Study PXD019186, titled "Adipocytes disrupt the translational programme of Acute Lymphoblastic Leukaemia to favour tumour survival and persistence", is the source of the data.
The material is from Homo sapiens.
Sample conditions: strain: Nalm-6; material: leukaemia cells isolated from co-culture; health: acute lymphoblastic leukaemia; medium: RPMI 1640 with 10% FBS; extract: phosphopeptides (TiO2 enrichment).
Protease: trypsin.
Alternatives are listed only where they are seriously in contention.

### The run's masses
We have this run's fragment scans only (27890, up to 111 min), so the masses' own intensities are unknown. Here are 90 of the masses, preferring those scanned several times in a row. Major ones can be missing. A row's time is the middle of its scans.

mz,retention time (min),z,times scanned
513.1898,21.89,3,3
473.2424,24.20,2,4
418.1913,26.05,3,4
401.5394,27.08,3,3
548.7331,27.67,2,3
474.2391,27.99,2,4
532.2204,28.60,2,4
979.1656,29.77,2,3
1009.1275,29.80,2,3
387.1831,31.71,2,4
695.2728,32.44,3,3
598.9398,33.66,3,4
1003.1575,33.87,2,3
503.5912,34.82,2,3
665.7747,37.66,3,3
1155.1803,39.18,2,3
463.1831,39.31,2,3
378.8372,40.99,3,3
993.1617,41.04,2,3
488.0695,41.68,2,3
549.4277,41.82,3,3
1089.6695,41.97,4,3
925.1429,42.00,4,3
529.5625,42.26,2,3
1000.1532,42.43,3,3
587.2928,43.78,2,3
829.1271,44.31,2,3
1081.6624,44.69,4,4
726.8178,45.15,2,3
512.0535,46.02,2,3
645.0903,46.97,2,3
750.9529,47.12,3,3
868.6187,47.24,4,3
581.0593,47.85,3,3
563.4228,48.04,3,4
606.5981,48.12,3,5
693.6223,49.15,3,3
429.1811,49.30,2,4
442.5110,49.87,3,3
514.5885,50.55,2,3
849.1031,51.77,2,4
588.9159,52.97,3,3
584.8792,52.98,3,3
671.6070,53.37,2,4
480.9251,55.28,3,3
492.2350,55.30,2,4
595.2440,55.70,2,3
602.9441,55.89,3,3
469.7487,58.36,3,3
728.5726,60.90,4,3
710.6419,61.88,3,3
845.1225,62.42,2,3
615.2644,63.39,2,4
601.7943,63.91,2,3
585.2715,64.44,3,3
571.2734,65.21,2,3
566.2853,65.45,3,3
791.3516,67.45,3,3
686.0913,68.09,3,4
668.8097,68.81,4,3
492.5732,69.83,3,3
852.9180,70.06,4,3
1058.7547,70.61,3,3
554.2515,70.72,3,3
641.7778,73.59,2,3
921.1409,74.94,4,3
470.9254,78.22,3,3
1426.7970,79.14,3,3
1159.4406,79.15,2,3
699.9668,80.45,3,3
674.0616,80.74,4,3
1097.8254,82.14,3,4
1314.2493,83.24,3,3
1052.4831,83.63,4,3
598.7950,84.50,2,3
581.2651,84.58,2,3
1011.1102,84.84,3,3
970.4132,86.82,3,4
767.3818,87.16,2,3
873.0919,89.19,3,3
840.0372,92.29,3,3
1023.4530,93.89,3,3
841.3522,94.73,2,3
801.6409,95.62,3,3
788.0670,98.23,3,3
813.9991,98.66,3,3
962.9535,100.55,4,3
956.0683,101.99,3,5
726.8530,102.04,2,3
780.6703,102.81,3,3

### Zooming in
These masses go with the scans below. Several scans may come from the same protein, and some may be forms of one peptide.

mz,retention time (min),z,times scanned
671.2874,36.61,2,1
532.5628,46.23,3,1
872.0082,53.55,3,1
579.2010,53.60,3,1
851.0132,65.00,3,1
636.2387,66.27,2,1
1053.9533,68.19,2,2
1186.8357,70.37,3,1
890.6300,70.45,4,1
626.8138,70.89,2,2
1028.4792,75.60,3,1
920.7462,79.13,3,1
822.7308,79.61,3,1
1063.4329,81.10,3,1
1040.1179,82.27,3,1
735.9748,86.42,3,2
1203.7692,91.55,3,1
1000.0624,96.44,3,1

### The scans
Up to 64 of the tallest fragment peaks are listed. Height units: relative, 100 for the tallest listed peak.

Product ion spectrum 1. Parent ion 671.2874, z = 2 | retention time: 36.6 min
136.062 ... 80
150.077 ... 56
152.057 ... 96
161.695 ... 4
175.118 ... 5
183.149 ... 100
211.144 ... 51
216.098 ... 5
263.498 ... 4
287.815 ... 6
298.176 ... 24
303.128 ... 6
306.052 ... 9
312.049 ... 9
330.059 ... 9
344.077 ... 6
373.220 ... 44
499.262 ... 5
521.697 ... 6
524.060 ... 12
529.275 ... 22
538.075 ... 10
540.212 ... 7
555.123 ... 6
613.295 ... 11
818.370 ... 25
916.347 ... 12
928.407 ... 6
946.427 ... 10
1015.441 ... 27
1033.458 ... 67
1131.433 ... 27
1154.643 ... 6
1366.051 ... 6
Match: PLSQSSDSS[Phospho]PTR
Certainty: probable, 85%
Other possibilities: PLSQSSDS[Phospho]SPTR, unlikely, 10%
The doubt is over which residue is modified.
Protein: Bifunctional glutamate/proline--tRNA ligase (EPRS1, P07814)
Marked peaks (top candidate):
136.062 ... 80 ?
150.077 ... 56 ?
152.057 ... 96 ?
161.695 ... 4 ?
175.118 ... 5 y1
183.149 ... 100 a2
211.144 ... 51 b2
216.098 ... 5 int. SQ
263.498 ... 4 ?
287.815 ... 6 ?
298.176 ... 24 b3
303.128 ... 6 int. SQS
306.052 ... 9 ?
312.049 ... 9 ?
330.059 ... 9 ?
344.077 ... 6 ?
373.220 ... 44 y3
499.262 ... 5 ?
521.697 ... 6 ?
524.060 ... 12 ?
529.275 ... 22 y5-H3PO4
538.075 ... 10 ?
540.212 ... 7 y4
555.123 ... 6 ?
613.295 ... 11 ?
818.370 ... 25 y8-H3PO4
916.347 ... 12 y8
928.407 ... 6 ?
946.427 ... 10 y9-H3PO4
1015.441 ... 27 ?
1033.458 ... 67 y10-H3PO4
1131.433 ... 27 y10
1154.643 ... 6 ?
1366.051 ... 6 ?

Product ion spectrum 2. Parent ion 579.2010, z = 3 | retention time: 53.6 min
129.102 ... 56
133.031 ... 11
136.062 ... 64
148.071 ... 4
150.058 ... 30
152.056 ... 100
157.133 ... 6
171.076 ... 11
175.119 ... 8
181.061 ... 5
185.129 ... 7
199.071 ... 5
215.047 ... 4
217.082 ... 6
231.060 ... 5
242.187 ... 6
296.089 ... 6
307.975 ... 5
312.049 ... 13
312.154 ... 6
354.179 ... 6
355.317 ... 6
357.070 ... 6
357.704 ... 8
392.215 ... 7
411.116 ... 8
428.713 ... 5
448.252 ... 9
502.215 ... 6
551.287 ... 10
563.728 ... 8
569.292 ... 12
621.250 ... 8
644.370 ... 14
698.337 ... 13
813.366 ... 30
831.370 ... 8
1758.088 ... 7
Match: ESLKEEDES[Phospho]DDDNM
Certainty: possible, 55%
Other possibilities: ES[Phospho]LKEEDESDDDNM, unlikely, 5%
The doubt is over which residue is modified.
Protein: Proteasome subunit alpha type-3 (PSMA3, P25788), if the peptide is right
Marked peaks (top candidate):
129.102 ... 56 ?
133.031 ... 11 ?
136.062 ... 64 ?
148.071 ... 4 ?
150.058 ... 30 y1
152.056 ... 100 ?
157.133 ... 6 ?
171.076 ... 11 ?
175.119 ... 8 ?
181.061 ... 5 ?
185.129 ... 7 ?
199.071 ... 5 b2-H2O
215.047 ... 4 ?
217.082 ... 6 b2
231.060 ... 5 ?
242.187 ... 6 ?
296.089 ... 6 ?
307.975 ... 5 ?
312.049 ... 13 ?
312.154 ... 6 b3-H2O
354.179 ... 6 ?
355.317 ... 6 ?
357.070 ... 6 ?
357.704 ... 8 ?
392.215 ... 7 ?
411.116 ... 8 ?
428.713 ... 5 ?
448.252 ... 9 ?
502.215 ... 6 int. KEED
551.287 ... 10 ?
563.728 ... 8 ?
569.292 ... 12 b5-H2O
621.250 ... 8 ?
644.370 ... 14 ?
698.337 ... 13 b6-H2O
813.366 ... 30 b7-H2O
831.370 ... 8 b7
1758.088 ... 7 ?

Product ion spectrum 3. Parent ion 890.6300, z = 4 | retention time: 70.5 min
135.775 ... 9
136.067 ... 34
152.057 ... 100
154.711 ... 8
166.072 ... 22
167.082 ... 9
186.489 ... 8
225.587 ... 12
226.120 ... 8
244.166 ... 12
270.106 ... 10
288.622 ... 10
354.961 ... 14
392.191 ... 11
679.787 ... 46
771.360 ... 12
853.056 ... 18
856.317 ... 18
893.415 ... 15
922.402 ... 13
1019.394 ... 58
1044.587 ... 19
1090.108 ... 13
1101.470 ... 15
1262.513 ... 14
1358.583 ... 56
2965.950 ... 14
Match: RS[Phospho]SSDTAAYPAGTTAVGTPGN[Deamidated]GTPC[Carbamidomethyl]SQDTSFSSSR
Certainty: unlikely, 25%
Other possibilities: RSS[Phospho]SDTAAYPAGTTAVGTPGNGTPC[Carbamidomethyl]SQDTSFSSSR with an M+1 precursor, unlikely, 10%; RS[Phospho]SSDTAAYPAGTTAVGTPGNGTPC[Carbamidomethyl]SQDTSFSSSR with an M+1 precursor, unlikely, 10%; RSSS[Phospho]DTAAYPAGTTAVGTPGNGTPC[Carbamidomethyl]SQDTSFSSSR with an M+1 precursor, unlikely, 10%
Protein: Histone-lysine N-methyltransferase SETD1A (SETD1A, O15047), if the peptide is right
Marked peaks (top candidate):
135.775 ... 9 ?
136.067 ... 34 ?
152.057 ... 100 ?
154.711 ... 8 ?
166.072 ... 22 ?
167.082 ... 9 ?
186.489 ... 8 ?
225.587 ... 12 ?
226.120 ... 8 int. PAG
244.166 ... 12 ?
270.106 ... 10 int. PGN[Deamidated]
288.622 ... 10 ?
354.961 ... 14 ?
392.191 ... 11 ?
679.787 ... 46 y12(2+)
771.360 ... 12 y7
853.056 ... 18 ?
856.317 ... 18 b8
893.415 ... 15 ?
922.402 ... 13 ?
1019.394 ... 58 b9
1044.587 ... 19 ?
1090.108 ... 13 ?
1101.470 ... 15 y10
1262.513 ... 14 ?
1358.583 ... 56 y12
2965.950 ... 14 ?

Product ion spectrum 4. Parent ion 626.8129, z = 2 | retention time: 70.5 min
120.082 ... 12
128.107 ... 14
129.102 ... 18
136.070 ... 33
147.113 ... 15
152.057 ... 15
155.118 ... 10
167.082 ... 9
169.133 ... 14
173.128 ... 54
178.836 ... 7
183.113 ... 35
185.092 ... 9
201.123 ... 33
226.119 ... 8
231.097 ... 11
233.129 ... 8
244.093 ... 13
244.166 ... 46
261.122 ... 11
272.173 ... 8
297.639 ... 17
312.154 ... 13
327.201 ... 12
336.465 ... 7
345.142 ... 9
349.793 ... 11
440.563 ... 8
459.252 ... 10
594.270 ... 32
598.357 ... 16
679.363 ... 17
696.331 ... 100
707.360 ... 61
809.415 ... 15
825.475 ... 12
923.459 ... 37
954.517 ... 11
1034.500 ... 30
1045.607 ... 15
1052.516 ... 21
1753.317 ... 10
Match: VTENLASLT[Phospho]PK
Certainty: probable, 95%
Other possibilities: VTENLAS[Phospho]LTPK, unlikely, 5%
The doubt is over which residue is modified.
Protein: Splicing factor ESS-2 homolog (ESS2, Q96DF8)
Marked peaks (top candidate):
120.082 ... 12 ?
128.107 ... 14 ?
129.102 ... 18 y1-H2O
136.070 ... 33 ?
147.113 ... 15 y1
152.057 ... 15 ?
155.118 ... 10 ?
167.082 ... 9 ?
169.133 ... 14 ?
173.128 ... 54 a2
178.836 ... 7 ?
183.113 ... 35 b2-H2O
185.092 ... 9 ?
201.123 ... 33 b2
226.119 ... 8 ?
231.097 ... 11 int. TE
233.129 ... 8 ?
244.093 ... 13 int. EN
244.166 ... 46 y2
261.122 ... 11 ?
272.173 ... 8 ?
297.639 ... 17 ?
312.154 ... 13 b3-H2O
327.201 ... 12 y3-H3PO4
336.465 ... 7 ?
345.142 ... 9 int. TEN
349.793 ... 11 ?
440.563 ... 8 ?
459.252 ... 10 ?
594.270 ... 32 ?
598.357 ... 16 y6-H3PO4
679.363 ... 17 ?
696.331 ... 100 y6
707.360 ... 61 ?
809.415 ... 15 y7
825.475 ... 12 y8-H3PO4
923.459 ... 37 y8
954.517 ... 11 y9-H3PO4
1034.500 ... 30 y9-H2O
1045.607 ... 15 ?
1052.516 ... 21 y9
1753.317 ... 10 ?

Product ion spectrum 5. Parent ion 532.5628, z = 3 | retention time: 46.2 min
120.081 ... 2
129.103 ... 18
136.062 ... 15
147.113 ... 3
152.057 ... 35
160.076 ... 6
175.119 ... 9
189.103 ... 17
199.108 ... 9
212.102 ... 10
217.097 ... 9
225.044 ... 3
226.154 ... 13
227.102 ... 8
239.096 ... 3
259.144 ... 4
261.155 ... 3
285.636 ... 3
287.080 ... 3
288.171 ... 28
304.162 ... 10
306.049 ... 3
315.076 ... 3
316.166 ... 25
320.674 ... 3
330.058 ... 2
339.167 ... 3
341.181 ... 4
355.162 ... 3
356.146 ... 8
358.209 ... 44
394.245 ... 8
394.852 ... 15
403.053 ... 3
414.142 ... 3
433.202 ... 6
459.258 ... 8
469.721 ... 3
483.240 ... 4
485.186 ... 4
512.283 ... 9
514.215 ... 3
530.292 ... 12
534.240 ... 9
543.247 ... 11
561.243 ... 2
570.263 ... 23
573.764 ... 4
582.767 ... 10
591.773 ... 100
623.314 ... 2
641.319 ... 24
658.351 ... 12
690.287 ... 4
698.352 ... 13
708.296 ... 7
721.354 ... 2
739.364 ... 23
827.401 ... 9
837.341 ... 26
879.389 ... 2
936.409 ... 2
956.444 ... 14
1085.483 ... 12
Match: S[Phospho]FVPEEEKHEER
Certainty: confident, 99%
Other possibilities: none
Protein: PHD finger protein 14 (PHF14, O94880)
Marked peaks:
120.081 ... 2 F immonium
129.103 ... 18 ?
136.062 ... 15 ?
147.113 ... 3 ?
152.057 ... 35 ?
160.076 ... 6 ?
175.119 ... 9 y1
189.103 ... 17 ?
199.108 ... 9 int. PE-CO
212.102 ... 10 ?
217.097 ... 9 b2-H3PO4
225.044 ... 3 ?
226.154 ... 13 ?
227.102 ... 8 int. PE
239.096 ... 3 ?
259.144 ... 4 ?
261.155 ... 3 ?
285.636 ... 3 y4(2+)
287.080 ... 3 a2
288.171 ... 28 ?
304.162 ... 10 y2
306.049 ... 3 ?
315.076 ... 3 b2
316.166 ... 25 b3-H3PO4
320.674 ... 3 ?
330.058 ... 2 ?
339.167 ... 3 ?
341.181 ... 4 ?
355.162 ... 3 ?
356.146 ... 8 int. PEE
358.209 ... 44 ?
394.245 ... 8 ?
394.852 ... 15 y9(3+)
403.053 ... 3 ?
414.142 ... 3 b3
433.202 ... 6 y3
459.258 ... 8 ?
469.721 ... 3 y7-H2O(2+)
483.240 ... 4 ?
485.186 ... 4 int. PEEE
512.283 ... 9 ?
514.215 ... 3 ?
530.292 ... 12 ?
534.240 ... 9 y8-H2O(2+)
543.247 ... 11 y8(2+)
561.243 ... 2 ?
570.263 ... 23 y4
573.764 ... 4 ?
582.767 ... 10 y9-H2O(2+)
591.773 ... 100 y9(2+)
623.314 ... 2 ?
641.319 ... 24 ?
658.351 ... 12 ?
690.287 ... 4 ?
698.352 ... 13 y5
708.296 ... 7 ?
721.354 ... 2 ?
739.364 ... 23 ?
827.401 ... 9 y6
837.341 ... 26 ?
879.389 ... 2 ?
936.409 ... 2 ?
956.444 ... 14 y7
1085.483 ... 12 y8

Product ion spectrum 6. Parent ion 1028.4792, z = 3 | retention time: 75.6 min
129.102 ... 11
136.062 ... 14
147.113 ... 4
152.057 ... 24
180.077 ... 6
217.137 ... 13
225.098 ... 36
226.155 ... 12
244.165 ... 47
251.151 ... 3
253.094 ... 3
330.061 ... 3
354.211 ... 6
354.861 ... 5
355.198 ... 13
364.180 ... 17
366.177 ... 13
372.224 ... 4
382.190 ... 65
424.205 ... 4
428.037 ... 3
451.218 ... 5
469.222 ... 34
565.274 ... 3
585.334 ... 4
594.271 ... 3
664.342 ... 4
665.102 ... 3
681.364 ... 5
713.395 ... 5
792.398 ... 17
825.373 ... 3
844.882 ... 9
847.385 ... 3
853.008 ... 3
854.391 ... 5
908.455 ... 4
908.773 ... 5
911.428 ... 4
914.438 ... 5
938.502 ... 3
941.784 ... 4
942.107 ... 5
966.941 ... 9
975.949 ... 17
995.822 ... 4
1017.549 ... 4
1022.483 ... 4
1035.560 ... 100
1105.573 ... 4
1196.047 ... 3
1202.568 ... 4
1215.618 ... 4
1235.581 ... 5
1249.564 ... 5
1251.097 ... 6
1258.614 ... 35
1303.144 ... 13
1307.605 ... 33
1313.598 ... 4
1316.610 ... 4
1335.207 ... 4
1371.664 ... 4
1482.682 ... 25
Match: MIHSPQMSQFQSLTHQS[Phospho]PPQQNVQPK
Certainty: confident, 98%
Other possibilities: none
Protein: Bromodomain-containing protein 4 (BRD4, O60885)
Marked peaks:
129.102 ... 11 y1-H2O
136.062 ... 14 ?
147.113 ... 4 y1
152.057 ... 24 ?
180.077 ... 6 ?
217.137 ... 13 a2
225.098 ... 36 int. HS
226.155 ... 12 y2-H2O
244.165 ... 47 y2
251.151 ... 3 int. IH
253.094 ... 3 ?
330.061 ... 3 ?
354.211 ... 6 y3-H2O
354.861 ... 5 ?
355.198 ... 13 y3-NH3
364.180 ... 17 b3-H2O
366.177 ... 13 ?
372.224 ... 4 y3
382.190 ... 65 b3
424.205 ... 4 ?
428.037 ... 3 ?
451.218 ... 5 ?
469.222 ... 34 b4
565.274 ... 3 int. PPQQN
585.334 ... 4 y5
594.271 ... 3 b10(2+)
664.342 ... 4 int. PPQQNV
665.102 ... 3 ?
681.364 ... 5 ?
713.395 ... 5 y6
792.398 ... 17 ?
825.373 ... 3 b7
844.882 ... 9 ?
847.385 ... 3 ?
853.008 ... 3 ?
854.391 ... 5 ?
908.455 ... 4 ?
908.773 ... 5 ?
911.428 ... 4 ?
914.438 ... 5 ?
938.502 ... 3 y8
941.784 ... 4 ?
942.107 ... 5 ?
966.941 ... 9 ?
975.949 ... 17 b17-H3PO4(2+)
995.822 ... 4 precursor-H3PO4(3+)
1017.549 ... 4 ?
1022.483 ... 4 y17(2+)
1035.560 ... 100 y9
1105.573 ... 4 ?
1196.047 ... 3 ?
1202.568 ... 4 ?
1215.618 ... 4 ?
1235.581 ... 5 ?
1249.564 ... 5 ?
1251.097 ... 6 ?
1258.614 ... 35 ?
1303.144 ... 13 ?
1307.605 ... 33 ?
1313.598 ... 4 y11-NH3
1316.610 ... 4 ?
1335.207 ... 4 ?
1371.664 ... 4 ?
1482.682 ... 25 ?

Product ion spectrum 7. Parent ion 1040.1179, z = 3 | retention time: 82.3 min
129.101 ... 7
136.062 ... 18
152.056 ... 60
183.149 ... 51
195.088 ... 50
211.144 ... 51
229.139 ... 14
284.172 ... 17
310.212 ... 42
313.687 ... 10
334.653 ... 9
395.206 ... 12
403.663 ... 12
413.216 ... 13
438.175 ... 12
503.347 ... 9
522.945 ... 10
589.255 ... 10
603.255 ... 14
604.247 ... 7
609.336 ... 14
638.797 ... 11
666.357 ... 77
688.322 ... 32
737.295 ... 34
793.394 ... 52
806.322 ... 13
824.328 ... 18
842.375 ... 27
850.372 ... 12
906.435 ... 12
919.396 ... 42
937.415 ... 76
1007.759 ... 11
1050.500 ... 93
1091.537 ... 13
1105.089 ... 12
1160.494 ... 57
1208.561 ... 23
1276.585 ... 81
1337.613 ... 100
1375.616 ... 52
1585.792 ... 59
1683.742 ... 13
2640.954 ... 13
Match: GHNEGNQSLISAEPIVVS[Phospho]S[Phospho]DEEGPVEHK
Certainty: probable, 90%
Other possibilities: none
Protein: Sentrin-specific protease 7 (SENP7, Q9BQF6)
Marked peaks:
129.101 ... 7 y1-H2O
136.062 ... 18 ?
152.056 ... 60 ?
183.149 ... 51 int. PI-CO
195.088 ... 50 b2
211.144 ... 51 int. PI
229.139 ... 14 ?
284.172 ... 17 y2
310.212 ... 42 int. PIV
313.687 ... 10 ?
334.653 ... 9 ?
395.206 ... 12 y3-H2O
403.663 ... 12 b8-H2O(2+)
413.216 ... 13 y3
438.175 ... 12 b4
503.347 ... 9 ?
522.945 ... 10 ?
589.255 ... 10 ?
603.255 ... 14 ?
604.247 ... 7 ?
609.336 ... 14 y5
638.797 ... 11 ?
666.357 ... 77 y6
688.322 ... 32 ?
737.295 ... 34 b7
793.394 ... 52 ?
806.322 ... 13 b8-H2O
824.328 ... 18 b8
842.375 ... 27 y15-H3PO4(2+)
850.372 ... 12 ?
906.435 ... 12 y8-H2O
919.396 ... 42 b9-H2O
937.415 ... 76 b9
1007.759 ... 11 ?
1050.500 ... 93 b10
1091.537 ... 13 ?
1105.089 ... 12 ?
1160.494 ... 57 ?
1208.561 ... 23 b12
1276.585 ... 81 ?
1337.613 ... 100 b13
1375.616 ... 52 ?
1585.792 ... 59 ?
1683.742 ... 13 ?
2640.954 ... 13 ?

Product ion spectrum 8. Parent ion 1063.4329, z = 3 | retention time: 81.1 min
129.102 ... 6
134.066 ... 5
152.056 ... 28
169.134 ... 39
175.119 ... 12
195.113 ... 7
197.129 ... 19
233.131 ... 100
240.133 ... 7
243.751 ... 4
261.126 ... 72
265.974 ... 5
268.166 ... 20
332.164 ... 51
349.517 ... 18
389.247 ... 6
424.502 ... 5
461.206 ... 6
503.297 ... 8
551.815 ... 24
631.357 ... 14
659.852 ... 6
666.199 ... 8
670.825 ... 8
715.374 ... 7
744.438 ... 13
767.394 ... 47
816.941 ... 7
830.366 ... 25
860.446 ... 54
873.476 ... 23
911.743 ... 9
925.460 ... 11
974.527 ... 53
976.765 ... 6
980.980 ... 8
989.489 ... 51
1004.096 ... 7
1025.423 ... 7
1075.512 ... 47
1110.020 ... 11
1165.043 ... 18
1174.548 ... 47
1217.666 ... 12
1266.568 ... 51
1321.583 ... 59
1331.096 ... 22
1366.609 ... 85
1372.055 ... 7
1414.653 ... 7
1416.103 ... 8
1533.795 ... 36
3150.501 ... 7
Match: M[Oxidation]LAES[Phospho]DES[Phospho]GDEESVSQTDKTELQNTLR
Certainty: confident, 99%
Other possibilities: none
Protein: Oxysterol-binding protein 1 (OSBP, P22059)
Marked peaks:
129.102 ... 6 ?
134.066 ... 5 ?
152.056 ... 28 ?
169.134 ... 39 ?
175.119 ... 12 y1
195.113 ... 7 ?
197.129 ... 19 b2-CH4SO
233.131 ... 100 a2
240.133 ... 7 ?
243.751 ... 4 ?
261.126 ... 72 b2
265.974 ... 5 ?
268.166 ... 20 b3-CH4SO
332.164 ... 51 b3
349.517 ... 18 ?
389.247 ... 6 y3
424.502 ... 5 ?
461.206 ... 6 b4
503.297 ... 8 y4
551.815 ... 24 y9(2+)
631.357 ... 14 y5
659.852 ... 6 y11(2+)
666.199 ... 8 ?
670.825 ... 8 ?
715.374 ... 7 y12-NH3(2+)
744.438 ... 13 y6
767.394 ... 47 y13(2+)
816.941 ... 7 y14(2+)
830.366 ... 25 ?
860.446 ... 54 y15(2+)
873.476 ... 23 y7
911.743 ... 9 ?
925.460 ... 11 ?
974.527 ... 53 y8
976.765 ... 6 ?
980.980 ... 8 y17-NH3(2+)
989.489 ... 51 y17(2+)
1004.096 ... 7 ?
1025.423 ... 7 ?
1075.512 ... 47 y19(2+)
1110.020 ... 11 y20-H3PO4(2+)
1165.043 ... 18 ?
1174.548 ... 47 y21-H3PO4(2+)
1217.666 ... 12 y10
1266.568 ... 51 ?
1321.583 ... 59 ?
1331.096 ... 22 ?
1366.609 ... 85 ?
1372.055 ... 7 ?
1414.653 ... 7 ?
1416.103 ... 8 ?
1533.795 ... 36 y13
3150.501 ... 7 ?

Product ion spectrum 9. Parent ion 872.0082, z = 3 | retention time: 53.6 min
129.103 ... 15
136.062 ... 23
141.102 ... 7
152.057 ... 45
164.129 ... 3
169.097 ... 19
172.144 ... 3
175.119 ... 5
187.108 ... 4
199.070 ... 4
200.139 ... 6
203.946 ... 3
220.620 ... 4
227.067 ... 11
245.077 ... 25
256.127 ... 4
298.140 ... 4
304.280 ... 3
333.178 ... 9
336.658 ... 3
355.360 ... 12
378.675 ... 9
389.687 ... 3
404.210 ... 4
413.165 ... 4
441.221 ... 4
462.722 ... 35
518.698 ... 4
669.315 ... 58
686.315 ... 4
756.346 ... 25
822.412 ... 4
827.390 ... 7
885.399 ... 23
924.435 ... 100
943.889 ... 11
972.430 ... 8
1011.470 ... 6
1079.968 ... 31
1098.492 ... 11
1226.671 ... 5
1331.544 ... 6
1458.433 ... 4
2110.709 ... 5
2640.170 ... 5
Match: VSTGDTS[Phospho]PC[Carbamidomethyl]GTEEDSSPASPMHER
Certainty: likely, 70%
Other possibilities: VSTGDT[Phospho]SPC[Carbamidomethyl]GTEEDSSPASPMHER, unlikely, 15%
The doubt is over which residue is modified.
Protein: Uncharacterized protein KIAA0930 (KIAA0930, Q6ICG6), if the peptide is right
Marked peaks (top candidate):
129.103 ... 15 ?
136.062 ... 23 ?
141.102 ... 7 ?
152.057 ... 45 ?
164.129 ... 3 ?
169.097 ... 19 b2-H2O
172.144 ... 3 ?
175.119 ... 5 y1
187.108 ... 4 b2
199.070 ... 4 ?
200.139 ... 6 ?
203.946 ... 3 ?
220.620 ... 4 ?
227.067 ... 11 int. ED-H2O
245.077 ... 25 int. ED
256.127 ... 4 ?
298.140 ... 4 ?
304.280 ... 3 ?
333.178 ... 9 ?
336.658 ... 3 ?
355.360 ... 12 ?
378.675 ... 9 y6(2+)
389.687 ... 3 ?
404.210 ... 4 ?
413.165 ... 4 ?
441.221 ... 4 y3
462.722 ... 35 y8(2+)
518.698 ... 4 ?
669.315 ... 58 y5
686.315 ... 4 ?
756.346 ... 25 y6
822.412 ... 4 ?
827.390 ... 7 y7
885.399 ... 23 ?
924.435 ... 100 y8
943.889 ... 11 y17(2+)
972.430 ... 8 ?
1011.470 ... 6 y9
1079.968 ... 31 ?
1098.492 ... 11 y10
1226.671 ... 5 ?
1331.544 ... 6 ?
1458.433 ... 4 ?
2110.709 ... 5 ?
2640.170 ... 5 ?

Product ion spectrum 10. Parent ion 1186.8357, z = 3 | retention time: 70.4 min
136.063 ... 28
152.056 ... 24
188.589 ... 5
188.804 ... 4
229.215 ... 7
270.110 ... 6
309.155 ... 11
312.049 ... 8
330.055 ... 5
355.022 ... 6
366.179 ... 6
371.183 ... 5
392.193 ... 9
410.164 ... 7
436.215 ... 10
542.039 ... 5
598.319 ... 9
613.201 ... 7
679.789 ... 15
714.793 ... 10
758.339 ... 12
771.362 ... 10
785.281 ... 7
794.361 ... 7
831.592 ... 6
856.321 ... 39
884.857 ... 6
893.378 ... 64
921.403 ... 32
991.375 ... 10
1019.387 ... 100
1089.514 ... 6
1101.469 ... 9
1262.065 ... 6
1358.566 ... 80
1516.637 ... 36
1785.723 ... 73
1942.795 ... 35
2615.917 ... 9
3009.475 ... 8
Match: RSS[Phospho]SDTAAYPAGTTAVGTPGNGTPC[Carbamidomethyl]SQDTSFSSSR
Certainty: unlikely, 35%
Other possibilities: RS[Phospho]SSDTAAYPAGTTAVGTPGNGTPC[Carbamidomethyl]SQDTSFSSSR, unlikely, 30%; RSSS[Phospho]DTAAYPAGTTAVGTPGNGTPC[Carbamidomethyl]SQDTSFSSSR, unlikely, 20%
The doubt is over which residue is modified.
Protein: Histone-lysine N-methyltransferase SETD1A (SETD1A, O15047)
Marked peaks (top candidate):
136.063 ... 28 ?
152.056 ... 24 ?
188.589 ... 5 ?
188.804 ... 4 ?
229.215 ... 7 ?
270.110 ... 6 ?
309.155 ... 11 ?
312.049 ... 8 ?
330.055 ... 5 ?
355.022 ... 6 ?
366.179 ... 6 ?
371.183 ... 5 ?
392.193 ... 9 ?
410.164 ... 7 ?
436.215 ... 10 y4
542.039 ... 5 ?
598.319 ... 9 ?
613.201 ... 7 b5
679.789 ... 15 y12(2+)
714.793 ... 10 b14-H2O(2+)
758.339 ... 12 b8-H3PO4
771.362 ... 10 y7
785.281 ... 7 b7
794.361 ... 7 ?
831.592 ... 6 ?
856.321 ... 39 b8
884.857 ... 6 ?
893.378 ... 64 ?
921.403 ... 32 b9-H3PO4
991.375 ... 10 ?
1019.387 ... 100 b9
1089.514 ... 6 b11-H3PO4
1101.469 ... 9 y10
1262.065 ... 6 y26-NH3(2+)
1358.566 ... 80 y12
1516.637 ... 36 y14
1785.723 ... 73 ?
1942.795 ... 35 y19
2615.917 ... 9 ?
3009.475 ... 8 ?

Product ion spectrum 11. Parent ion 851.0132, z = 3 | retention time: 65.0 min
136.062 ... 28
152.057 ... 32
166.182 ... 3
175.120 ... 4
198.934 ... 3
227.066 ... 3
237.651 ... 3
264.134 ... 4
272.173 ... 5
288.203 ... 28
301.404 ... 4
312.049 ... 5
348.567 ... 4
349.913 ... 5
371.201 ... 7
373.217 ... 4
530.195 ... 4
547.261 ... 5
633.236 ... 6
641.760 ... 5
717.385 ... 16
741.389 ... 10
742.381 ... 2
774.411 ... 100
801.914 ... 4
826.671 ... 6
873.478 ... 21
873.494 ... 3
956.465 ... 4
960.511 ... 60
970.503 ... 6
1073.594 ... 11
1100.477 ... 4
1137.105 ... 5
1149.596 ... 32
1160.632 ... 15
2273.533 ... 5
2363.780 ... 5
Match: KRTS[Phospho]S[Phospho]TC[Carbamidomethyl]S[Phospho]NESLSVGGTSVTPR
Certainty: unlikely, 15%
Other possibilities: KRTS[Phospho]ST[Phospho]C[Carbamidomethyl]S[Phospho]NESLSVGGTSVTPR, unlikely, 10%; KRT[Phospho]SS[Phospho]TC[Carbamidomethyl]S[Phospho]NESLSVGGTSVTPR, unlikely, 10%; KRTSS[Phospho]T[Phospho]C[Carbamidomethyl]S[Phospho]NESLSVGGTSVTPR, unlikely, 10%
The doubt is over which residue is modified.
Protein: TBC1 domain family member 4 (TBC1D4, O60343), if the peptide is right
Marked peaks (top candidate):
136.062 ... 28 ?
152.057 ... 32 ?
166.182 ... 3 ?
175.120 ... 4 y1
198.934 ... 3 ?
227.066 ... 3 ?
237.651 ... 3 ?
264.134 ... 4 ?
272.173 ... 5 y2
288.203 ... 28 ?
301.404 ... 4 ?
312.049 ... 5 ?
348.567 ... 4 ?
349.913 ... 5 ?
371.201 ... 7 ?
373.217 ... 4 y3
530.195 ... 4 ?
547.261 ... 5 ?
633.236 ... 6 ?
641.760 ... 5 ?
717.385 ... 16 y7
741.389 ... 10 ?
742.381 ... 2 ?
774.411 ... 100 y8
801.914 ... 4 ?
826.671 ... 6 ?
873.478 ... 21 y9
873.494 ... 3 ?
956.465 ... 4 ?
960.511 ... 60 y10
970.503 ... 6 ?
1073.594 ... 11 y11
1100.477 ... 4 ?
1137.105 ... 5 ?
1149.596 ... 32 ?
1160.632 ... 15 y12
2273.533 ... 5 ?
2363.780 ... 5 ?

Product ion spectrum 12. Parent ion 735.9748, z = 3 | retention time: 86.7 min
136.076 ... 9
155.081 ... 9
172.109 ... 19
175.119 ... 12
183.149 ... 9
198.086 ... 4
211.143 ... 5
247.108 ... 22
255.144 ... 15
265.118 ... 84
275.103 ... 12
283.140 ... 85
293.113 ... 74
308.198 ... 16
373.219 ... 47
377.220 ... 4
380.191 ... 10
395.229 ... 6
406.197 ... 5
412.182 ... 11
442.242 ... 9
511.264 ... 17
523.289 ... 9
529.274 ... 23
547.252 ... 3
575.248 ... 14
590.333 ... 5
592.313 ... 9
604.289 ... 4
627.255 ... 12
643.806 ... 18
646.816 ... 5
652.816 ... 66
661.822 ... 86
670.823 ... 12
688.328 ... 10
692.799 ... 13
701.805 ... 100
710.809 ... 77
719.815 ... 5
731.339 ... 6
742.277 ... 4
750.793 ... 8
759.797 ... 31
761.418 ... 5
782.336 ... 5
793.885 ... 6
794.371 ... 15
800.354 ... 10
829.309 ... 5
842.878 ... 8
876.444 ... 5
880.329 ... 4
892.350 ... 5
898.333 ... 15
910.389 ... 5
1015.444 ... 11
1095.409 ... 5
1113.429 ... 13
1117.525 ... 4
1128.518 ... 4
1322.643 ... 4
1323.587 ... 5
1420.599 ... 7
Match: EYIPGQPPLSQS[Phospho]SDSS[Phospho]PTR
Certainty: probable, 90%
Other possibilities: EYIPGQPPLS[Phospho]QSSDSS[Phospho]PTR, unlikely, 5%
The doubt is over which residue is modified.
Protein: Bifunctional glutamate/proline--tRNA ligase (EPRS1, P07814)
Marked peaks (top candidate):
136.076 ... 9 Y immonium
155.081 ... 9 int. PG
172.109 ... 19 ?
175.119 ... 12 y1
183.149 ... 9 int. IP-CO
198.086 ... 4 ?
211.143 ... 5 int. IP
247.108 ... 22 ?
255.144 ... 15 ?
265.118 ... 84 a2
275.103 ... 12 b2-H2O
283.140 ... 85 int. PGQ
293.113 ... 74 b2
308.198 ... 16 int. PPL
373.219 ... 47 y3
377.220 ... 4 ?
380.191 ... 10 int. PGQP
395.229 ... 6 int. PPLS
406.197 ... 5 b3
412.182 ... 11 ?
442.242 ... 9 y4-H3PO4
511.264 ... 17 ?
523.289 ... 9 int. PPLSQ
529.274 ... 23 y5-H3PO4
547.252 ... 3 ?
575.248 ... 14 ?
590.333 ... 5 int. PGQPPL
592.313 ... 9 ?
604.289 ... 4 ?
627.255 ... 12 y5
643.806 ... 18 ?
646.816 ... 5 ?
652.816 ... 66 ?
661.822 ... 86 ?
670.823 ... 12 ?
688.328 ... 10 b6
692.799 ... 13 ?
701.805 ... 100 ?
710.809 ... 77 y13-H3PO4(2+)
719.815 ... 5 ?
731.339 ... 6 y7-H3PO4
742.277 ... 4 y6
750.793 ... 8 y13-H2O(2+)
759.797 ... 31 y13(2+)
761.418 ... 5 ?
782.336 ... 5 ?
793.885 ... 6 ?
794.371 ... 15 ?
800.354 ... 10 ?
829.309 ... 5 y7
842.878 ... 8 ?
876.444 ... 5 ?
880.329 ... 4 ?
892.350 ... 5 y16-NH3(2+)
898.333 ... 15 y8-H3PO4
910.389 ... 5 ?
1015.444 ... 11 ?
1095.409 ... 5 ?
1113.429 ... 13 y10-H3PO4
1117.525 ... 4 ?
1128.518 ... 4 ?
1322.643 ... 4 ?
1323.587 ... 5 ?
1420.599 ... 7 y13-H3PO4

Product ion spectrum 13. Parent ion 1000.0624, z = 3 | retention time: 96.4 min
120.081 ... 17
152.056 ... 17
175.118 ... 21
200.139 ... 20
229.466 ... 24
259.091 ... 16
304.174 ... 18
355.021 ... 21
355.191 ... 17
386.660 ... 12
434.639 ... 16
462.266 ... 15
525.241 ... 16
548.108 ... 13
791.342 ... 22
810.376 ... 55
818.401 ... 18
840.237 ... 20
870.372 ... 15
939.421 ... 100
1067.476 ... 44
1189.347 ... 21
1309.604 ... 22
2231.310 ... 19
Match: RFS[Phospho]S[Phospho]SDFSDLSNGEELQETC[Carbamidomethyl]SSSLR
Certainty: possible, 40%
Other possibilities: RFS[Phospho]SS[Phospho]DFSDLSNGEELQETC[Carbamidomethyl]SSSLR, unlikely, 20%; RFSS[Phospho]S[Phospho]DFSDLSNGEELQETC[Carbamidomethyl]SSSLR, unlikely, 20%
The doubt is over which residue is modified.
Protein: Nuclear autoantigen Sp-100 (SP100, P23497), if the peptide is right
Marked peaks (top candidate):
120.081 ... 17 F immonium
152.056 ... 17 ?
175.118 ... 21 y1
200.139 ... 20 ?
229.466 ... 24 ?
259.091 ... 16 int. EE
304.174 ... 18 b2
355.021 ... 21 ?
355.191 ... 17 ?
386.660 ... 12 ?
434.639 ... 16 ?
462.266 ... 15 y4
525.241 ... 16 y9-H2O(2+)
548.108 ... 13 ?
791.342 ... 22 ?
810.376 ... 55 y7
818.401 ... 18 ?
840.237 ... 20 b6
870.372 ... 15 ?
939.421 ... 100 y8
1067.476 ... 44 y9
1189.347 ... 21 b9
1309.604 ... 22 y11
2231.310 ... 19 ?

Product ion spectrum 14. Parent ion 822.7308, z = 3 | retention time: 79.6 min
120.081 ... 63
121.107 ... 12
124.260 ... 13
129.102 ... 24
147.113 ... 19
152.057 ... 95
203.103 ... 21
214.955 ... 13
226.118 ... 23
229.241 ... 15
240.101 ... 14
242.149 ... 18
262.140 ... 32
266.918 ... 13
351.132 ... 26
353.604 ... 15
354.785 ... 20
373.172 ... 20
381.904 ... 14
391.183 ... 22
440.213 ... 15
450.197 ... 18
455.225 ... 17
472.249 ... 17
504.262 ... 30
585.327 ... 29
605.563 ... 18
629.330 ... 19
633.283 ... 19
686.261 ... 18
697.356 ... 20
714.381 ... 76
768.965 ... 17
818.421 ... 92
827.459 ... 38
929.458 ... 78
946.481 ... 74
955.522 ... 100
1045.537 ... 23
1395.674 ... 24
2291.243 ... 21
Match: KNTQIELQSS[Phospho]PDVQNSLLEDK
Certainty: probable, 85%
Other possibilities: KNTQIELQS[Phospho]SPDVQNSLLEDK, unlikely, 15%
The doubt is over which residue is modified.
Protein: Protein TASOR (TASOR, Q9UK61)
Marked peaks (top candidate):
120.081 ... 63 ?
121.107 ... 12 ?
124.260 ... 13 ?
129.102 ... 24 y1-H2O
147.113 ... 19 y1
152.057 ... 95 ?
203.103 ... 21 ?
214.955 ... 13 ?
226.118 ... 23 b2-NH3
229.241 ... 15 ?
240.101 ... 14 ?
242.149 ... 18 int. QI
262.140 ... 32 y2
266.918 ... 13 ?
351.132 ... 26 ?
353.604 ... 15 ?
354.785 ... 20 ?
373.172 ... 20 y3-H2O
381.904 ... 14 ?
391.183 ... 22 y3
440.213 ... 15 int. PDVQ
450.197 ... 18 ?
455.225 ... 17 b4-NH3
472.249 ... 17 b4
504.262 ... 30 y4
585.327 ... 29 b5
605.563 ... 18 ?
629.330 ... 19 y11(2+)
633.283 ... 19 ?
686.261 ... 18 ?
697.356 ... 20 b6-NH3
714.381 ... 76 b6
768.965 ... 17 ?
818.421 ... 92 y7
827.459 ... 38 b7
929.458 ... 78 y8-NH3
946.481 ... 74 y8
955.522 ... 100 b8
1045.537 ... 23 y9
1395.674 ... 24 ?
2291.243 ... 21 ?

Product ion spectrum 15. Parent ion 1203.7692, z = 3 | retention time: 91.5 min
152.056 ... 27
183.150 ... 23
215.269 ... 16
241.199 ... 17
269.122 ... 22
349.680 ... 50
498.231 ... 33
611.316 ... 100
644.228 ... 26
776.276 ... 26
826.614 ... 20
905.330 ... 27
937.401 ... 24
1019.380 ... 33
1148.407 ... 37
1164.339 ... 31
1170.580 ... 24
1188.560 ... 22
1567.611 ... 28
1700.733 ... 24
Match: GAS[Phospho]AATGIPLES[Phospho]DEDSNDNDNDIENENC[Carbamidomethyl]MHTN
Certainty: unlikely, 20%
Other possibilities: GAS[Phospho]AATGIPLESDEDS[Phospho]NDNDNDIENENC[Carbamidomethyl]MHTN, unlikely, 20%; GASAAT[Phospho]GIPLES[Phospho]DEDSNDNDNDIENENC[Carbamidomethyl]MHTN, unlikely, 10%; GASAAT[Phospho]GIPLESDEDS[Phospho]NDNDNDIENENC[Carbamidomethyl]MHTN, unlikely, 10%
The doubt is over which residue is modified.
Protein: Ubiquitin carboxyl-terminal hydrolase 15 (USP15, Q9Y4E8), if the peptide is right
Marked peaks (top candidate):
152.056 ... 27 ?
183.150 ... 23 ?
215.269 ... 16 ?
241.199 ... 17 ?
269.122 ... 22 b4-H3PO4
349.680 ... 50 ?
498.231 ... 33 b7-H3PO4
611.316 ... 100 b8-H3PO4
644.228 ... 26 y5-H2O
776.276 ... 26 y6
826.614 ... 20 ?
905.330 ... 27 y7
937.401 ... 24 ?
1019.380 ... 33 y8
1148.407 ... 37 y9
1164.339 ... 31 ?
1170.580 ... 24 ?
1188.560 ... 22 ?
1567.611 ... 28 ?
1700.733 ... 24 ?

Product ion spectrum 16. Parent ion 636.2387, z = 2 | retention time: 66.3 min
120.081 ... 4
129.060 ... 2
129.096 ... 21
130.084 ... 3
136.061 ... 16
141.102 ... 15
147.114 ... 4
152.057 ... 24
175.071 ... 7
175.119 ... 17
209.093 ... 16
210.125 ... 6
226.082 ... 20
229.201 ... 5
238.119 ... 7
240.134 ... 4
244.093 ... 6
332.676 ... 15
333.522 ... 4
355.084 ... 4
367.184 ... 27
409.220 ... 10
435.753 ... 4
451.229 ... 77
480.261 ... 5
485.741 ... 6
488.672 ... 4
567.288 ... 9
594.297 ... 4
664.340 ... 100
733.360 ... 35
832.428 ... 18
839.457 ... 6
Match: SSS[Phospho]VS[Phospho]PSASFR
Certainty: probable, 85%
Other possibilities: SS[Phospho]SVS[Phospho]PSASFR, unlikely, 5%; S[Phospho]SSVS[Phospho]PSASFR, unlikely, 5%
The doubt is over which residue is modified.
Protein: Transducin-like enhancer protein 4 (TLE4, Q04727)
Marked peaks (top candidate):
120.081 ... 4 F immonium
129.060 ... 2 ?
129.096 ... 21 ?
130.084 ... 3 ?
136.061 ... 16 ?
141.102 ... 15 ?
147.114 ... 4 ?
152.057 ... 24 ?
175.071 ... 7 b2
175.119 ... 17 y1
209.093 ... 16 ?
210.125 ... 6 ?
226.082 ... 20 ?
229.201 ... 5 ?
238.119 ... 7 ?
240.134 ... 4 ?
244.093 ... 6 b3-H3PO4
332.676 ... 15 y6(2+)
333.522 ... 4 ?
355.084 ... 4 ?
367.184 ... 27 y7-H3PO4(2+)
409.220 ... 10 y3
435.753 ... 4 ?
451.229 ... 77 ?
480.261 ... 5 y4
485.741 ... 6 ?
488.672 ... 4 ?
567.288 ... 9 y5
594.297 ... 4 ?
664.340 ... 100 y6
733.360 ... 35 y7-H3PO4
832.428 ... 18 y8-H3PO4
839.457 ... 6 ?

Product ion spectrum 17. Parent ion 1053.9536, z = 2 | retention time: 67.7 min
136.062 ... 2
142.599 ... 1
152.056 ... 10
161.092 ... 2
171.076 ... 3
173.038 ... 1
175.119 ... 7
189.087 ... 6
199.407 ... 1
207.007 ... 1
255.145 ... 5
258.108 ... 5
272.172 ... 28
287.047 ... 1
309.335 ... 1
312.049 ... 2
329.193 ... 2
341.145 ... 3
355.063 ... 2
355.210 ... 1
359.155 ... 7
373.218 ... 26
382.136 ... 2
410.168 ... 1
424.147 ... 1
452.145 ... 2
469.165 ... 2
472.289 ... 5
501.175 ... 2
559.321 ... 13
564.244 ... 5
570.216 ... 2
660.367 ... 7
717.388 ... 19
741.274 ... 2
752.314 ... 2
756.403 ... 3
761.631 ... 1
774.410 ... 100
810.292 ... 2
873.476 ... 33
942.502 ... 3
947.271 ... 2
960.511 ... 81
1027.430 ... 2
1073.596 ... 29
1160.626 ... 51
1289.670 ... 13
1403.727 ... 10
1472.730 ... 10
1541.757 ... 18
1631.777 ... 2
Match: TSSTC[Carbamidomethyl]S[Phospho]NESLSVGGTSVTPR
Certainty: possible, 45%
Other possibilities: TSS[Phospho]TC[Carbamidomethyl]SNESLSVGGTSVTPR, unlikely, 35%; TSST[Phospho]C[Carbamidomethyl]SNESLSVGGTSVTPR, unlikely, 15%
The doubt is over which residue is modified.
Protein: TBC1 domain family member 4 (TBC1D4, O60343)
Marked peaks (top candidate):
136.062 ... 2 ?
142.599 ... 1 ?
152.056 ... 10 ?
161.092 ... 2 a2
171.076 ... 3 b2-H2O
173.038 ... 1 ?
175.119 ... 7 y1
189.087 ... 6 b2
199.407 ... 1 ?
207.007 ... 1 ?
255.145 ... 5 y2-NH3
258.108 ... 5 b3-H2O
272.172 ... 28 y2
287.047 ... 1 ?
309.335 ... 1 ?
312.049 ... 2 ?
329.193 ... 2 ?
341.145 ... 3 ?
355.063 ... 2 ?
355.210 ... 1 y3-H2O
359.155 ... 7 b4-H2O
373.218 ... 26 y3
382.136 ... 2 ?
410.168 ... 1 ?
424.147 ... 1 ?
452.145 ... 2 ?
469.165 ... 2 ?
472.289 ... 5 y4
501.175 ... 2 ?
559.321 ... 13 y5
564.244 ... 5 ?
570.216 ... 2 ?
660.367 ... 7 y6
717.388 ... 19 y7
741.274 ... 2 ?
752.314 ... 2 ?
756.403 ... 3 y8-H2O
761.631 ... 1 ?
774.410 ... 100 y8
810.292 ... 2 ?
873.476 ... 33 y9
942.502 ... 3 y10-H2O
947.271 ... 2 ?
960.511 ... 81 y10
1027.430 ... 2 ?
1073.596 ... 29 y11
1160.626 ... 51 y12
1289.670 ... 13 y13
1403.727 ... 10 ?
1472.730 ... 10 y15-H3PO4
1541.757 ... 18 ?
1631.777 ... 2 ?

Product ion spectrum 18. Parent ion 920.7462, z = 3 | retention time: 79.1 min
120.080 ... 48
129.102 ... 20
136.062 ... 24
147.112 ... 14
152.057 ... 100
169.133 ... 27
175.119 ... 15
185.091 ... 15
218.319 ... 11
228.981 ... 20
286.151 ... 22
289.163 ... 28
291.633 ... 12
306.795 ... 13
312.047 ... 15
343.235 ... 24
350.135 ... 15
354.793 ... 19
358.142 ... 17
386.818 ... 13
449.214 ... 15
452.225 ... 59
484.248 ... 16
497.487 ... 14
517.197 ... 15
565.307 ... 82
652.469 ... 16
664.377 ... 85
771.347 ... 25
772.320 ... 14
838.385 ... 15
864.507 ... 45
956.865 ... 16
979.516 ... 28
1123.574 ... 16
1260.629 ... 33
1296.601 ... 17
Match: ERPTPSLNNNC[Carbamidomethyl]TTS[Phospho]EDSLVLYNR
Certainty: unlikely, 25%
Other possibilities: ERPTPS[Phospho]LNNNC[Carbamidomethyl]TTSEDSLVLYNR, unlikely, 25%; ERPTPSLNNNC[Carbamidomethyl]TT[Phospho]SEDSLVLYNR, unlikely, 15%; ERPTPSLNNNC[Carbamidomethyl]T[Phospho]TSEDSLVLYNR, unlikely, 15%
The doubt is over which residue is modified.
Protein: Bifunctional glutamate/proline--tRNA ligase (EPRS1, P07814), if the peptide is right
Marked peaks (top candidate):
120.080 ... 48 ?
129.102 ... 20 ?
136.062 ... 24 ?
147.112 ... 14 ?
152.057 ... 100 ?
169.133 ... 27 ?
175.119 ... 15 y1
185.091 ... 15 ?
218.319 ... 11 ?
228.981 ... 20 ?
286.151 ... 22 b2
289.163 ... 28 y2
291.633 ... 12 ?
306.795 ... 13 ?
312.047 ... 15 ?
343.235 ... 24 ?
350.135 ... 15 ?
354.793 ... 19 ?
358.142 ... 17 ?
386.818 ... 13 ?
449.214 ... 15 ?
452.225 ... 59 y3
484.248 ... 16 b4
497.487 ... 14 ?
517.197 ... 15 ?
565.307 ... 82 y4
652.469 ... 16 ?
664.377 ... 85 y5
771.347 ... 25 ?
772.320 ... 14 ?
838.385 ... 15 ?
864.507 ... 45 y7
956.865 ... 16 ?
979.516 ... 28 y8
1123.574 ... 16 ?
1260.629 ... 33 ?
1296.601 ... 17 ?

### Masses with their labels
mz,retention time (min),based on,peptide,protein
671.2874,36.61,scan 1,PLSQSSDSS[Phospho]PTR (site uncertain),EPRS1
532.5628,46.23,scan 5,S[Phospho]FVPEEEKHEER,PHF14
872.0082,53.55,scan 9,VSTGDTS[Phospho]PC[Carbamidomethyl]GTEEDSSPASPMHER (uncertain),"KIAA0930, if the peptide is right"
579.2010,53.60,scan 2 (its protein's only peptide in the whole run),ESLKEEDES[Phospho]DDDNM (uncertain),"PSMA3, if the peptide is right (rests on one peptide)"
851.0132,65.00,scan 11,KRTS[Phospho]S[Phospho]TC[Carbamidomethyl]S[Phospho]NESLSVGGTSVTPR (only a guess),"TBC1D4, if the peptide is right"
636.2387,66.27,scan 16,SSS[Phospho]VS[Phospho]PSASFR (site uncertain),TLE4
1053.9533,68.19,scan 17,TSSTC[Carbamidomethyl]S[Phospho]NESLSVGGTSVTPR (site uncertain),TBC1D4
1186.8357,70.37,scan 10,RSS[Phospho]SDTAAYPAGTTAVGTPGNGTPC[Carbamidomethyl]SQDTSFSSSR (site uncertain),SETD1A
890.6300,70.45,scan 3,RS[Phospho]SSDTAAYPAGTTAVGTPGN[Deamidated]GTPC[Carbamidomethyl]SQDTSFSSSR (only a guess),"SETD1A, if the peptide is right"
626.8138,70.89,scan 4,VTENLASLT[Phospho]PK (site uncertain),ESS2
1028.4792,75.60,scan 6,MIHSPQMSQFQSLTHQS[Phospho]PPQQNVQPK,BRD4
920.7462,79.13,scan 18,ERPTPSLNNNC[Carbamidomethyl]TTS[Phospho]EDSLVLYNR (only a guess),"EPRS1, if the peptide is right"
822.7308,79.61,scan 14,KNTQIELQSS[Phospho]PDVQNSLLEDK (site uncertain),TASOR
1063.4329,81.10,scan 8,M[Oxidation]LAES[Phospho]DES[Phospho]GDEESVSQTDKTELQNTLR,OSBP
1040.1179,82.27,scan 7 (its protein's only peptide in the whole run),GHNEGNQSLISAEPIVVS[Phospho]S[Phospho]DEEGPVEHK,SENP7 (rests on one peptide)
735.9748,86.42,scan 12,EYIPGQPPLSQS[Phospho]SDSS[Phospho]PTR (site uncertain),EPRS1
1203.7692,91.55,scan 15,GAS[Phospho]AATGIPLES[Phospho]DEDSNDNDNDIENENC[Carbamidomethyl]MHTN (only a guess),"USP15, if the peptide is right"
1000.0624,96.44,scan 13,RFS[Phospho]S[Phospho]SDFSDLSNGEELQETC[Carbamidomethyl]SSSLR (only a guess),"SP100, if the peptide is right"

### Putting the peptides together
- Scans 1 and 12: 2 peptides of Bifunctional glutamate/proline--tRNA ligase (EPRS1, P07814). These scans cover residues 871-889 of its 1512 residues. Scan 18 may belong here too.